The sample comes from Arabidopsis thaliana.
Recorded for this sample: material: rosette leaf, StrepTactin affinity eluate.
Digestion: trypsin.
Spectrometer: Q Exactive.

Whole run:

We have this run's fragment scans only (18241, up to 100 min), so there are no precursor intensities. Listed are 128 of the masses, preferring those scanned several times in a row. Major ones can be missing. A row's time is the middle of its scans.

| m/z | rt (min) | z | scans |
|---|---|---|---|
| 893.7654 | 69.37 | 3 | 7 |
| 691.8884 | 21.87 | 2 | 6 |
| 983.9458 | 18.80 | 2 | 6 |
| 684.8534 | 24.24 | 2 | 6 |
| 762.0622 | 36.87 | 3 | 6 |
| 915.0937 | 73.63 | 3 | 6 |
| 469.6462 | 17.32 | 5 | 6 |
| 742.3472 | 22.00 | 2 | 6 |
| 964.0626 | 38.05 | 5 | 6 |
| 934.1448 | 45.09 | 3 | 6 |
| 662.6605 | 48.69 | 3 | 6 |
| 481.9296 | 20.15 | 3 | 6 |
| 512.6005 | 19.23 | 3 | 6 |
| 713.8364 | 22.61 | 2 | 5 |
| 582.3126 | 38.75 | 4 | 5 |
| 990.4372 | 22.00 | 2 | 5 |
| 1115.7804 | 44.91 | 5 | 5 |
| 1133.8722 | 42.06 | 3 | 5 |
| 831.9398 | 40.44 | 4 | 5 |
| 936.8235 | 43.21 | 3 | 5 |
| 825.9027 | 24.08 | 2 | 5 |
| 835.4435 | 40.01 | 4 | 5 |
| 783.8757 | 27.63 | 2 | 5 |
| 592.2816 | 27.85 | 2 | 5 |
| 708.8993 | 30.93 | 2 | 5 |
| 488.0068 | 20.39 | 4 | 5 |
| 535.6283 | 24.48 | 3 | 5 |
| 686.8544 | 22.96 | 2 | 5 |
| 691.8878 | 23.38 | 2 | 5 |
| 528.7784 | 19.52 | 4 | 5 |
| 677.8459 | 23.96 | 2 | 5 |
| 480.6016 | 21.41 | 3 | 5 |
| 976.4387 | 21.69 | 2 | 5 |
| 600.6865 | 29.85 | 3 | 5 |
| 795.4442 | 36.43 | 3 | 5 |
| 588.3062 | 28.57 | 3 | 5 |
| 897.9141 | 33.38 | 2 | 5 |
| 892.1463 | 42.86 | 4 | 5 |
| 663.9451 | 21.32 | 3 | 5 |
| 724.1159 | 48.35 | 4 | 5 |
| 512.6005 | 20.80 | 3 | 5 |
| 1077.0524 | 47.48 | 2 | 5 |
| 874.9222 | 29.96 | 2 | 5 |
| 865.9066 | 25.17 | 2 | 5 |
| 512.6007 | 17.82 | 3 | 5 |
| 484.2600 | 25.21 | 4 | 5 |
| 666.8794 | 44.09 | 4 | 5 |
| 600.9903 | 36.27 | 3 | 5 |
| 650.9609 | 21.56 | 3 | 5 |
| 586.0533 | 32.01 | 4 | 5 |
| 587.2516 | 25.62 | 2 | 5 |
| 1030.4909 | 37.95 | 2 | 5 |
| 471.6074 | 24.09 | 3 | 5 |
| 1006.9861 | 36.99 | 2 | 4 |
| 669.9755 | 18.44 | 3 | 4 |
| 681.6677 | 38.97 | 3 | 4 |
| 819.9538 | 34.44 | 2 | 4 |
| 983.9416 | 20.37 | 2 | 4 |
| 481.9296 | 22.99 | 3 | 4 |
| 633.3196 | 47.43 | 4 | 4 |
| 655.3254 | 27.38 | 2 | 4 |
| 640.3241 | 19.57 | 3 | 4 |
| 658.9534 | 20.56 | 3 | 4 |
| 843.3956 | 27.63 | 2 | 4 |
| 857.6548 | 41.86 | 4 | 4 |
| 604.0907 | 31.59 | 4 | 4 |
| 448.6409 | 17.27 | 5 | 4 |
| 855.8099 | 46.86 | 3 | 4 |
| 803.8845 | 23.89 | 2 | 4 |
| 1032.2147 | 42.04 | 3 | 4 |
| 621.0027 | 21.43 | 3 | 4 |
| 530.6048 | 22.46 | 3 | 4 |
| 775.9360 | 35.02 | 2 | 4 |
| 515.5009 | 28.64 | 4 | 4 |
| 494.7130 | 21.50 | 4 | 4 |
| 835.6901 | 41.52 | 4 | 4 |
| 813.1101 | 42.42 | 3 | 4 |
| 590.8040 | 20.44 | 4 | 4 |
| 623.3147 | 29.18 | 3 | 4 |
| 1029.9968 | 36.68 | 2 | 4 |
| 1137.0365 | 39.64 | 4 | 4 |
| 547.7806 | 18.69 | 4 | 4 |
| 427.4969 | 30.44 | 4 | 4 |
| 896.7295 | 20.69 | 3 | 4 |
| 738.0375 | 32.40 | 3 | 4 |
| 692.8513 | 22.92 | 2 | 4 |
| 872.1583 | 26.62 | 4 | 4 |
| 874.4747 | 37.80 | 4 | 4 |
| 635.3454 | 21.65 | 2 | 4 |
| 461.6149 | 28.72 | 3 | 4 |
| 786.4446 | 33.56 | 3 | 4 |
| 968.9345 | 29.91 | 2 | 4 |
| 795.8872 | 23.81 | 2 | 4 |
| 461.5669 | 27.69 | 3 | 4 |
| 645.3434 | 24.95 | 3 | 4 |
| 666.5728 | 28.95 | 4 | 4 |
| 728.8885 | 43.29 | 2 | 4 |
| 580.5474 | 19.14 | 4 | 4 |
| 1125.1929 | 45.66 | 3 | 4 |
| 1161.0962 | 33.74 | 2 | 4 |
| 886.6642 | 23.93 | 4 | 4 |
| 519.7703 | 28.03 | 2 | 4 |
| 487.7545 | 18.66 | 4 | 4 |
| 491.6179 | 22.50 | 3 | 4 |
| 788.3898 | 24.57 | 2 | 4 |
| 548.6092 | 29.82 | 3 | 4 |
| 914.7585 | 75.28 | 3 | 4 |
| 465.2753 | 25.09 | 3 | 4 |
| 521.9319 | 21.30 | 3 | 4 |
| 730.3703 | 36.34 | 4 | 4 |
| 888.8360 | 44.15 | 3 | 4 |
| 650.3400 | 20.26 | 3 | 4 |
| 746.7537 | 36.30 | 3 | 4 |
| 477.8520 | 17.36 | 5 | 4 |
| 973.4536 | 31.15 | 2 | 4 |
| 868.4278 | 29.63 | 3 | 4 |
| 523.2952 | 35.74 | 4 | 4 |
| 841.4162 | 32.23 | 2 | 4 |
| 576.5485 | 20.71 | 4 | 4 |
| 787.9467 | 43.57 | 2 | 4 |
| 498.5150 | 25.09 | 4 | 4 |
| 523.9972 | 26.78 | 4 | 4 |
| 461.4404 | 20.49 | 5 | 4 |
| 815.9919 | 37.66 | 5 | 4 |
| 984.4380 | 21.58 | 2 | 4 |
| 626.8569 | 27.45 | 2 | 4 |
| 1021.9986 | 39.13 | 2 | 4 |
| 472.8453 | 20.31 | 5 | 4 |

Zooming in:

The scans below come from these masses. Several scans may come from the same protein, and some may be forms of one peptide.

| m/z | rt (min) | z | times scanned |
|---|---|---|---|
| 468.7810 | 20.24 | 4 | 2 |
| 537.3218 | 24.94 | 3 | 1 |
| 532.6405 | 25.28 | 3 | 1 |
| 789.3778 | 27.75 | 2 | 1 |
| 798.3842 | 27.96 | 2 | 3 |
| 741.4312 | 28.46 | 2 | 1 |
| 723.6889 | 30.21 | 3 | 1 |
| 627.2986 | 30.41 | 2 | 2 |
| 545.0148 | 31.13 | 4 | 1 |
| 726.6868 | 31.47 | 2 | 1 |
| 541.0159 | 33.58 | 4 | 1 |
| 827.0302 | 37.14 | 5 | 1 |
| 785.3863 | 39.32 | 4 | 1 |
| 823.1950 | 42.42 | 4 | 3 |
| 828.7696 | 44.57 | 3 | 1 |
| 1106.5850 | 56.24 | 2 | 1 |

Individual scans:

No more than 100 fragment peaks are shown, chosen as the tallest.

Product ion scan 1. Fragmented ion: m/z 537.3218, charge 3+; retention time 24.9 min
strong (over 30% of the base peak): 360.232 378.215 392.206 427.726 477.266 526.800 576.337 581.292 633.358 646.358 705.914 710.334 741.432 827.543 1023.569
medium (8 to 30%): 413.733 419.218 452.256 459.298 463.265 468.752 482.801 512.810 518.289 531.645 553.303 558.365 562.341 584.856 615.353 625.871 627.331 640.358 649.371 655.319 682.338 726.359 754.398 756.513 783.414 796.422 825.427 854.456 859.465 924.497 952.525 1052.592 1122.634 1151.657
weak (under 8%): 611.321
Candidate sequences: {"KALEFGHAVVVVVNK": 0.99}
From: Putative elongation factor TypA-like SVR3, chloroplastic (SVR3, F4K410)
Interpreted peaks:
526.80,b10^2+
392.21,b7^2+
427.73,b8^2+
477.27,b9^2+
576.34,b11^2+
741.43,y14^2+
827.54,y8
646.36,b6
705.91,y13^2+
360.23,y3
558.37,y5
854.46,b8
756.51,y7
518.29,b10-NH3^2+
1052.59,b10
459.30,y4
1151.66,b11
468.75,b9-NH3^2+
419.22,b8-NH3^2+
783.41,b7
531.65,parent-NH3^3+
625.87,b12^2+
584.86,y11^2+
640.36,y12-H2O^2+
649.37,y12^2+
482.80,y9^2+

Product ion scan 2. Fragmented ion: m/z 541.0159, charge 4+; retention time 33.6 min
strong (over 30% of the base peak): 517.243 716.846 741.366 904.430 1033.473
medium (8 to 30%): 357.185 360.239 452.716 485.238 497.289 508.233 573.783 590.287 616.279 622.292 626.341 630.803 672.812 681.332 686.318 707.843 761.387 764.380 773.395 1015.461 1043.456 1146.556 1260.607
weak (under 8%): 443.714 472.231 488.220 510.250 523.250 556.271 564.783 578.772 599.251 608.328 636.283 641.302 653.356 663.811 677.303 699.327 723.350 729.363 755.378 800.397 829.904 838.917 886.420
Candidate sequences: {"DGALQMLATNIEYDEHKGR": 0.99}
From: Putative elongation factor TypA-like SVR3, chloroplastic (SVR3, F4K410)
Interpreted peaks:
1033.47,y8
904.43,y7
741.37,y6
716.85,y12^2+
517.24,y8^2+
573.78,y9^2+
681.33,y11^2+
508.23,y8-H2O^2+
626.34,y5
1146.56,y9
707.84,y12-H2O^2+
452.72,y7^2+
630.80,y10^2+
616.28,b6
497.29,y4
1015.46,y8-H2O
672.81,y11-NH3^2+
485.24,b5
1260.61,y10
622.29,y10-NH3^2+
360.24,y3
764.38,y13-H2O^2+
773.40,y13^2+
829.90,y14-H2O^2+
599.25,b6-NH3
729.36,b7
886.42,y7-H2O
800.40,b8
838.92,y14^2+
608.33,y5-H2O
443.71,y7-H2O^2+
723.35,y6-H2O
564.78,y9-H2O^2+

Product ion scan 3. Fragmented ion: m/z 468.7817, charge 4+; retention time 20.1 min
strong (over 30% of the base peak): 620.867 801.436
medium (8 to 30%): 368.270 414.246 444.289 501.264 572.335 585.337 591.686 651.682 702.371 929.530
Candidate sequences: {"VHGKPLPTIKVEEPTVK": 0.90}
From: Putative elongation factor TypA-like SVR3, chloroplastic (SVR3, F4K410)
Interpreted peaks:
620.87,y11^2+
801.44,y7
414.25,y11^3+
929.53,y8
444.29,y4
572.34,y10^2+
702.37,y6
591.69,y16^3+

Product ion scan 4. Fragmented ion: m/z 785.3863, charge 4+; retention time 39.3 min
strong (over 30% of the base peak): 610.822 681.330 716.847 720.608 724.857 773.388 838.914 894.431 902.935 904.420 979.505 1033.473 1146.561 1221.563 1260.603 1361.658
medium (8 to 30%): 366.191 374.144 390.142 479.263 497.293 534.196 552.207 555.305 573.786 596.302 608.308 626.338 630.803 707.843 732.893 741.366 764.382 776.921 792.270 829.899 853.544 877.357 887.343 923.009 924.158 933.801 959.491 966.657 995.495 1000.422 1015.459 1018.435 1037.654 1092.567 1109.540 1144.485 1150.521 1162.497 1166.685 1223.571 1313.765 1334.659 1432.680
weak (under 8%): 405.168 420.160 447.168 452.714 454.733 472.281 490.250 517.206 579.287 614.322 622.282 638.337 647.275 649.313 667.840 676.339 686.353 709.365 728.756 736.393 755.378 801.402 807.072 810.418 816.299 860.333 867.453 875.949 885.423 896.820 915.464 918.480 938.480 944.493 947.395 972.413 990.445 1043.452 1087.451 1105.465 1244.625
Compared with scan 2, this peptide measures about 977.48 Da heavier. Recurring here: scan 2's y9, y9^2+, y10, y10^2+, y11^2+, y12^2+, y13^2+ and y14^2+.
Candidate sequences: {"C(cam)VPGPN(-nh3)IEKDGALQMLATNIEYDEHKGR": 0.60}
From: Putative elongation factor TypA-like SVR3, chloroplastic (SVR3, F4K410), if the peptide is right
Interpreted peaks:
1033.47,y8
838.91,y14^2+
716.85,y12^2+
773.39,y13^2+
904.42,y7
1221.56,b12
681.33,y11^2+
1361.66,y11
902.94,y15^2+
894.43,y15-NH3^2+
1260.60,y10
1146.56,y9
720.61,y26^4+
1432.68,y12
741.37,y6
626.34,y5
630.80,y10^2+
764.38,y13-H2O^2+
1150.52,b11
829.90,y14-H2O^2+
707.84,y12-H2O^2+
1109.54,b21-NH3^2+
959.49,y16^2+
573.79,y9^2+
1015.46,y8-H2O
1334.66,b13
497.29,y4
452.71,y7^2+
622.28,y10-NH3^2+

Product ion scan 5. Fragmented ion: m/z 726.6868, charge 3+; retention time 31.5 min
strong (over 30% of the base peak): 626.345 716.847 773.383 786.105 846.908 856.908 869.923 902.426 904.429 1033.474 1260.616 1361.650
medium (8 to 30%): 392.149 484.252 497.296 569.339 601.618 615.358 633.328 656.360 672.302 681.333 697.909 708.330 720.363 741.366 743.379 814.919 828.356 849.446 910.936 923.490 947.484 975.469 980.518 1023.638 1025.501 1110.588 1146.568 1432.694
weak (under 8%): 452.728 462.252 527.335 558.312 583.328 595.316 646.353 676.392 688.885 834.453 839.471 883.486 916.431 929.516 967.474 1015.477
Candidate sequences: {"DGALQM(ox)LATNIEYDEHKGR isolated at M+1": 0.99}
From: Putative elongation factor TypA-like SVR3, chloroplastic (SVR3, F4K410)
Interpreted peaks:
1033.47,y8
904.43,y7
1361.65,y11
846.91,y14^2+
1260.62,y10
716.85,y12^2+
902.43,y15-NH3^2+
773.38,y13^2+
626.35,y5
1432.69,y12
681.33,y11^2+
741.37,y6
910.94,y15^2+
1146.57,y9
497.30,y4
708.33,y12-NH3^2+
967.47,y16^2+

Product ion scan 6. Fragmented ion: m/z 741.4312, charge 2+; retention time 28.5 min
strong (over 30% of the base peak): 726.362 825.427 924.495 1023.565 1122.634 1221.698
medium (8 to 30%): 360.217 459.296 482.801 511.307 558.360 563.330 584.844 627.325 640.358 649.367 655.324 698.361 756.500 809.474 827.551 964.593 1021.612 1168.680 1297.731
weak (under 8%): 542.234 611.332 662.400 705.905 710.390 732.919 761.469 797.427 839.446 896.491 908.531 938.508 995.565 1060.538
Relative to scan 1, the neutral mass is about 128.10 Da lighter. The peaks in common include that scan's y4, y5, y7, y8, y9^2+, y11^2+, y12^2+ and y13^2+. Moved by the same mass: scan 1's b7 to 655.32 (b6 here), b8 to 726.36 (b7 here), b10 to 924.50 (b9 here), b11 to 1023.57 (b10 here).
Candidate sequences: {"ALEFGHAVVVVVNK": 0.99}
From: Putative elongation factor TypA-like SVR3, chloroplastic (SVR3, F4K410)
Interpreted peaks:
1023.57,b10
924.50,b9
1122.63,b11
825.43,b8
726.36,b7
1221.70,b12
1021.61,y10
655.32,b6
584.84,y11^2+
649.37,y12^2+
827.55,y8
627.33,a6
964.59,y9
1168.68,y11
459.30,y4
482.80,y9^2+
640.36,y12-H2O^2+
1297.73,y12
558.36,y5
511.31,y10^2+
756.50,y7
698.36,a7
797.43,a8
705.91,y13^2+
995.57,a10
732.92,parent-NH3^2+

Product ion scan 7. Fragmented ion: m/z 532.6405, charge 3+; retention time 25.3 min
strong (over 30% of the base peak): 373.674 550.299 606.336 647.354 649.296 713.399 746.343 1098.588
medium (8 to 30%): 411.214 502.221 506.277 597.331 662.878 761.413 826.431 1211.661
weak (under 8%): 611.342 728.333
Candidate sequences: {"GITILSK(cam)NTSITYK": 0.90}
From: Putative elongation factor TypA-like SVR3, chloroplastic (SVR3, F4K410)
Interpreted peaks:
606.34,y10^2+
713.40,y12^2+
1098.59,y9
1211.66,y10
826.43,y7
662.88,y11^2+
597.33,y10-H2O^2+
506.28,y8^2+
611.34,y5

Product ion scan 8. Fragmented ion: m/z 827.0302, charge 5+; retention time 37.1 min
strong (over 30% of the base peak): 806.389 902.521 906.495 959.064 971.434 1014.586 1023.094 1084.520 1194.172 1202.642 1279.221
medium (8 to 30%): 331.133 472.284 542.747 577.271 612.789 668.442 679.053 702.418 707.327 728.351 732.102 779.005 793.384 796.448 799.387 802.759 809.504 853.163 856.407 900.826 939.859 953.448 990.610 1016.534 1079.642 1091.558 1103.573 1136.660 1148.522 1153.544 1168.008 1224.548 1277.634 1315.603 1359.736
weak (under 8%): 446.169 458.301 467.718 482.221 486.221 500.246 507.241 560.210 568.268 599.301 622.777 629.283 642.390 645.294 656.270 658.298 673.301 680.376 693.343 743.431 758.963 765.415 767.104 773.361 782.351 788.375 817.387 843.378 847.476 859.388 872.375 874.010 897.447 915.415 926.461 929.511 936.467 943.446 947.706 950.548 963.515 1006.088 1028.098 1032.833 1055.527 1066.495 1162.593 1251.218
Candidate sequences: {"VPTDSVEAGDIC(cam)AVC(cam)GIDNIQIGETIADKVHGKPLPTIK": 0.98}
From: Putative elongation factor TypA-like SVR3, chloroplastic (SVR3, F4K410)
Interpreted peaks:
902.52,y17^2+
971.43,b10
1023.09,y19^2+
1194.17,y22^2+
906.50,y25^3+
959.06,y18^2+
1084.52,b11
1014.59,y19-NH3^2+
1279.22,y24^2+
1079.64,y20^2+
1136.66,y21^2+
853.16,y24^3+
1315.60,b13
728.35,b7
702.42,y13^2+
1016.53,y28^3+
799.39,b8
856.41,b9
668.44,y6
796.45,y22^3+
990.61,y9
458.30,y4
446.17,int GDIC(cam)
874.01,y16^2+
758.96,y14^2+
599.30,b6
482.22,b5-H2O
1066.50,b11-H2O
629.28,int PTDSVE
950.55,y18-NH3^2+

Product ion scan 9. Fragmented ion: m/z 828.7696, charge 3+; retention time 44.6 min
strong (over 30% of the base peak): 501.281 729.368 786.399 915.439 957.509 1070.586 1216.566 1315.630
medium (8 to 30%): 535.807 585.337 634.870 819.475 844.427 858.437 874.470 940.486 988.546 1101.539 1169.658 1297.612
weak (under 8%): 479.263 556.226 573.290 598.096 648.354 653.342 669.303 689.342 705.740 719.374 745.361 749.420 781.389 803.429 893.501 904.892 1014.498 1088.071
Candidate sequences: {"VLNM(ox)VDGVLLVVDSVEGPMPQTR": 0.99}
From: Putative elongation factor TypA-like SVR3, chloroplastic (SVR3, F4K410)
Interpreted peaks:
786.40,y7
915.44,y8
729.37,y6
957.51,b9
1216.57,y11
1315.63,y12
501.28,y4
1070.59,b10
844.43,b8
1297.61,y12-H2O
1169.66,b11
1101.54,y10
940.49,b9-NH3
1014.50,y9
745.36,b7

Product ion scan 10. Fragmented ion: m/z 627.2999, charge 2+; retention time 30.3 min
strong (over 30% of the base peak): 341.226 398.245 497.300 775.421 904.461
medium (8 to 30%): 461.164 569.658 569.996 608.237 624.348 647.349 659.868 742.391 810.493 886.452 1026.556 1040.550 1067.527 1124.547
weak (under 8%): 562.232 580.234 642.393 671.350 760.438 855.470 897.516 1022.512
Candidate sequences: {"EGYEFMVGPPK": 0.99}
From: Putative elongation factor TypA-like SVR3, chloroplastic (SVR3, F4K410)
Interpreted peaks:
775.42,y7
398.25,y4
904.46,y8
461.16,b4-H2O
886.45,y8-H2O
608.24,b5-H2O
1067.53,y9
1124.55,y10

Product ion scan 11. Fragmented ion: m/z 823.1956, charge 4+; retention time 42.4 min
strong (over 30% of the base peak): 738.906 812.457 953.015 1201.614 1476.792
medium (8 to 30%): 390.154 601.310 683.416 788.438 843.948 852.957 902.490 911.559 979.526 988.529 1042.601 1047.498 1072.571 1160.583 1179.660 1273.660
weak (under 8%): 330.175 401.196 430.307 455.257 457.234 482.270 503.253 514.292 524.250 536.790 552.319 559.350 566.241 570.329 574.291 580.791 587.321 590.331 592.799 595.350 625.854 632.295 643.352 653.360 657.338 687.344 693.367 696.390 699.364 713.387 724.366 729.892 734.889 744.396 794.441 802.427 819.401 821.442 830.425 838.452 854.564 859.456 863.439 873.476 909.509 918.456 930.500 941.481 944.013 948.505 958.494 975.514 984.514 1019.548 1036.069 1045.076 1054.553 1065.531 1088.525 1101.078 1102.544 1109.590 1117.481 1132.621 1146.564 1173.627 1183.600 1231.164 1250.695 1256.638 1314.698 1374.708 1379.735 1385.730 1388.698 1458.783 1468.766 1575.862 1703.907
Candidate sequences: {"VNDKLLEPYEIATVEVPEAHMGPVVELLGK": 0.99}
From: Putative elongation factor TypA-like SVR3, chloroplastic (SVR3, F4K410)
Interpreted peaks:
1476.79,y14
738.91,y14^2+
1201.61,b10
953.02,y18^2+
812.46,b7
988.53,y19^2+
852.96,y16^2+
902.49,y17^2+
788.44,y15^2+
911.56,y9
1179.66,y11
1042.60,y10
1072.57,b9
601.31,b10^2+
843.95,y16-H2O^2+
979.53,y19-H2O^2+
683.42,b6
1045.08,y20^2+
1314.70,b11
1250.70,y12
1575.86,y15
455.26,b8^2+
1183.60,b10-H2O
570.33,b5
625.85,y12^2+
1036.07,y20-H2O^2+
1385.73,b12
1173.63,a10
1379.74,y13
1468.77,b13-H2O
1458.78,y14-H2O
590.33,y11^2+
1109.59,y21^2+
794.44,b7-H2O
503.25,int LEPY
430.31,y4
536.79,b9^2+
559.35,y5
566.24,int PEAHM
1054.55,b9-H2O
574.29,int PYEIA
734.89,b13-H2O^2+
552.32,b5-H2O
1101.08,y21-NH3^2+
909.51,b8
693.37,b12^2+
592.80,b10-NH3^2+
944.01,y18-H2O^2+
729.89,y14-H2O^2+

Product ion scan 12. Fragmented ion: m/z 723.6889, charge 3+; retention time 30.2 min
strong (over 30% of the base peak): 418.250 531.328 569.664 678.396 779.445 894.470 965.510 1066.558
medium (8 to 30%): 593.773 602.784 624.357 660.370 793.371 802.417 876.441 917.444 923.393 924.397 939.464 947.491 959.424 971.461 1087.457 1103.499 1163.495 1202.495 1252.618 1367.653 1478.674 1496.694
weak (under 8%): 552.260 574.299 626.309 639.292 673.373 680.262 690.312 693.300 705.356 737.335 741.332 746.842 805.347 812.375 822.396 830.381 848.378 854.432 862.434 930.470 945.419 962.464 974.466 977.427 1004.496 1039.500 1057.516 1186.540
Candidate sequences: {"NLAM(ox)KVEDGETADTFIVSGR": 0.99}
From: Putative elongation factor TypA-like SVR3, chloroplastic (SVR3, F4K410)
Interpreted peaks:
894.47,y8
965.51,y9
779.45,y7
678.40,y6
531.33,y5
1066.56,y10
1496.69,y14
1103.50,b10
1252.62,y12
1367.65,y13
971.46,y18^2+
1478.67,y14-H2O
802.42,b7
947.49,y9-H2O
917.44,b8
939.46,y18-CH4SO^2+
593.77,b11-H2O^2+
602.78,b11^2+
962.46,y18-H2O^2+
974.47,b9
737.34,b14-H2O^2+
862.43,y16^2+
1186.54,b11-H2O
673.37,b6
574.30,b5
552.26,b10^2+

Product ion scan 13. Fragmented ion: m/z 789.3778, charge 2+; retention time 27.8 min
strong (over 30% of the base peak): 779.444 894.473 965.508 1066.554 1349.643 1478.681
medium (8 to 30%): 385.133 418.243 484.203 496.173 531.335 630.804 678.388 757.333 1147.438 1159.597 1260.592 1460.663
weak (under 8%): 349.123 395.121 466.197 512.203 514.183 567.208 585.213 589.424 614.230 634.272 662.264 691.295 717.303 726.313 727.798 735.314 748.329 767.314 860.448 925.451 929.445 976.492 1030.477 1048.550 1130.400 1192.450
Relative to scan 12, the neutral mass is about 591.30 Da lighter. The peaks in common include scan 12's y5, y6, y7, y8, y9 and y10. Moved by the same mass: scan 12's b10 to 512.20 (b5 here).
Candidate sequences: {"VED(-h2o)GETADTFIVSGR": 0.55, "VEDGE(-h2o)TADTFIVSGR": 0.35}
From: Putative elongation factor TypA-like SVR3, chloroplastic (SVR3, F4K410)
Interpreted peaks (top candidate):
1066.55,y10
965.51,y9
1349.64,y13
894.47,y8
779.44,y7
1478.68,y14
418.24,y4
678.39,y6
484.20,a5
531.34,y5
1460.66,y14-H2O
1048.55,y10-H2O
512.20,b5

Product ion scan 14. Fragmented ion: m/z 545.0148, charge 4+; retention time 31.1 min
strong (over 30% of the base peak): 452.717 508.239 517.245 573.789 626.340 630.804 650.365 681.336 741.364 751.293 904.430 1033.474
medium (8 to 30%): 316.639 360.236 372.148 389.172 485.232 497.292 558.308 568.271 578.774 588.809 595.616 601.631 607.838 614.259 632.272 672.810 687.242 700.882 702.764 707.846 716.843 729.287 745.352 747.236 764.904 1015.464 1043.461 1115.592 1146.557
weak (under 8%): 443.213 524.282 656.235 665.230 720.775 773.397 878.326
Relative to scan 2, the neutral mass is about 16.00 Da heavier. Shared peaks include scan 2's y8, y8^2+, y9, y9^2+, y10^2+, y11^2+, y12^2+ and y13^2+. Moved by the same mass: scan 2's b6 to 632.27, b7 to 745.35.
Candidate sequences: {"DGALQM(ox)LATNIEYDEHKGR": 0.99}
From: Putative elongation factor TypA-like SVR3, chloroplastic (SVR3, F4K410)
Interpreted peaks:
1033.47,y8
904.43,y7
681.34,y11^2+
741.36,y6
517.25,y8^2+
452.72,y7^2+
573.79,y9^2+
508.24,y8-H2O^2+
630.80,y10^2+
626.34,y5
707.85,y12-H2O^2+
632.27,b6
672.81,y11-NH3^2+
1146.56,y9
716.84,y12^2+
497.29,y4
1015.46,y8-H2O
360.24,y3
745.35,b7
485.23,b5
568.27,b6-CH4SO
614.26,b6-H2O
773.40,y13^2+

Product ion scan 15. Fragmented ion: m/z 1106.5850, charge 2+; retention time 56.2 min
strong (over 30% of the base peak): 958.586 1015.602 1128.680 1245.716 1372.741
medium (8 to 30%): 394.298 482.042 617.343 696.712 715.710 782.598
Candidate sequences: {"AGLSPDDLAEDLGPLFEAIIR": 0.60}
From: Putative elongation factor TypA-like SVR3, chloroplastic (SVR3, F4K410), if the peptide is right
Interpreted peaks:
1372.74,y12
1015.60,y9
1128.68,y10
958.59,y8

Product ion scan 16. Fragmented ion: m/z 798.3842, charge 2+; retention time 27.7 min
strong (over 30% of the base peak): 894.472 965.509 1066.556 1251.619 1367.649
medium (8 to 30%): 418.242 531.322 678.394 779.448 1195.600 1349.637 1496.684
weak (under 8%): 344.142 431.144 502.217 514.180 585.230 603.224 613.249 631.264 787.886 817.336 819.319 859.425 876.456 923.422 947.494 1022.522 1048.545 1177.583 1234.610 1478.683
Against scan 12, the neutral mass is about 573.29 Da lighter. The peaks in common include that scan's y5, y6, y7, y8, y9, y10, y13 and y14.
Candidate sequences: {"VEDGETADTFIVSGR": 0.99}
From: Putative elongation factor TypA-like SVR3, chloroplastic (SVR3, F4K410)
Interpreted peaks:
1367.65,y13
1066.56,y10
965.51,y9
894.47,y8
779.45,y7
418.24,y4
1195.60,y11
678.39,y6
1349.64,y13-H2O
531.32,y5
1496.68,y14
344.14,b3
1478.68,y14-H2O
1177.58,y11-H2O
1048.55,y10-H2O
431.14,int EDGE
1234.61,y12-H2O
876.46,y8-H2O
947.49,y9-H2O
631.26,b6
817.34,b8
613.25,b6-H2O

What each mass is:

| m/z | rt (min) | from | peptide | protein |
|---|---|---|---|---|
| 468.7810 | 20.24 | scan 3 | VHGKPLPTIKVEEPTVK | SVR3 |
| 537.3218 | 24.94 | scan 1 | KALEFGHAVVVVVNK | SVR3 |
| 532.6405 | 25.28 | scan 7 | GITILSK(cam)NTSITYK | SVR3 |
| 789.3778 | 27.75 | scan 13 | VED(-h2o)GETADTFIVSGR (site uncertain) | SVR3 |
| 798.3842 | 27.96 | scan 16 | VEDGETADTFIVSGR | SVR3 |
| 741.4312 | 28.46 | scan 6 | ALEFGHAVVVVVNK | SVR3 |
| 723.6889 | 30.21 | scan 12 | NLAM(ox)KVEDGETADTFIVSGR | SVR3 |
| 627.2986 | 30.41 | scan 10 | EGYEFMVGPPK | SVR3 |
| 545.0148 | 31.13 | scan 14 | DGALQM(ox)LATNIEYDEHKGR | SVR3 |
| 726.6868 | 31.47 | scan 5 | DGALQM(ox)LATNIEYDEHKGR isolated at M+1 | SVR3 |
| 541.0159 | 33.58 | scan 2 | DGALQMLATNIEYDEHKGR | SVR3 |
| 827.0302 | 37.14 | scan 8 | VPTDSVEAGDIC(cam)AVC(cam)GIDNIQIGETIADKVHGKPLPTIK | SVR3 |
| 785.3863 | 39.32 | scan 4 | C(cam)VPGPN(-nh3)IEKDGALQMLATNIEYDEHKGR (uncertain) | SVR3, if the peptide is right |
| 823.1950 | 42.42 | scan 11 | VNDKLLEPYEIATVEVPEAHMGPVVELLGK | SVR3 |
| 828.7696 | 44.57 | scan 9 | VLNM(ox)VDGVLLVVDSVEGPMPQTR | SVR3 |
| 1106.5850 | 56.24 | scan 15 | AGLSPDDLAEDLGPLFEAIIR (uncertain) | SVR3, if the peptide is right |

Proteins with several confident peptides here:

- Scans 1, 2, 3, 5, 6, 7, 8, 9, 10, 11, 12, 13, 14 and 16: 11 peptides of Putative elongation factor TypA-like SVR3, chloroplastic (SVR3, F4K410). These scans cover residues 130-143, 165-187, 192-206, 279-297, 340-385, 419-438, 453-463 and 469-498 of its 675 residues. Scans 4 and 15 may belong here too.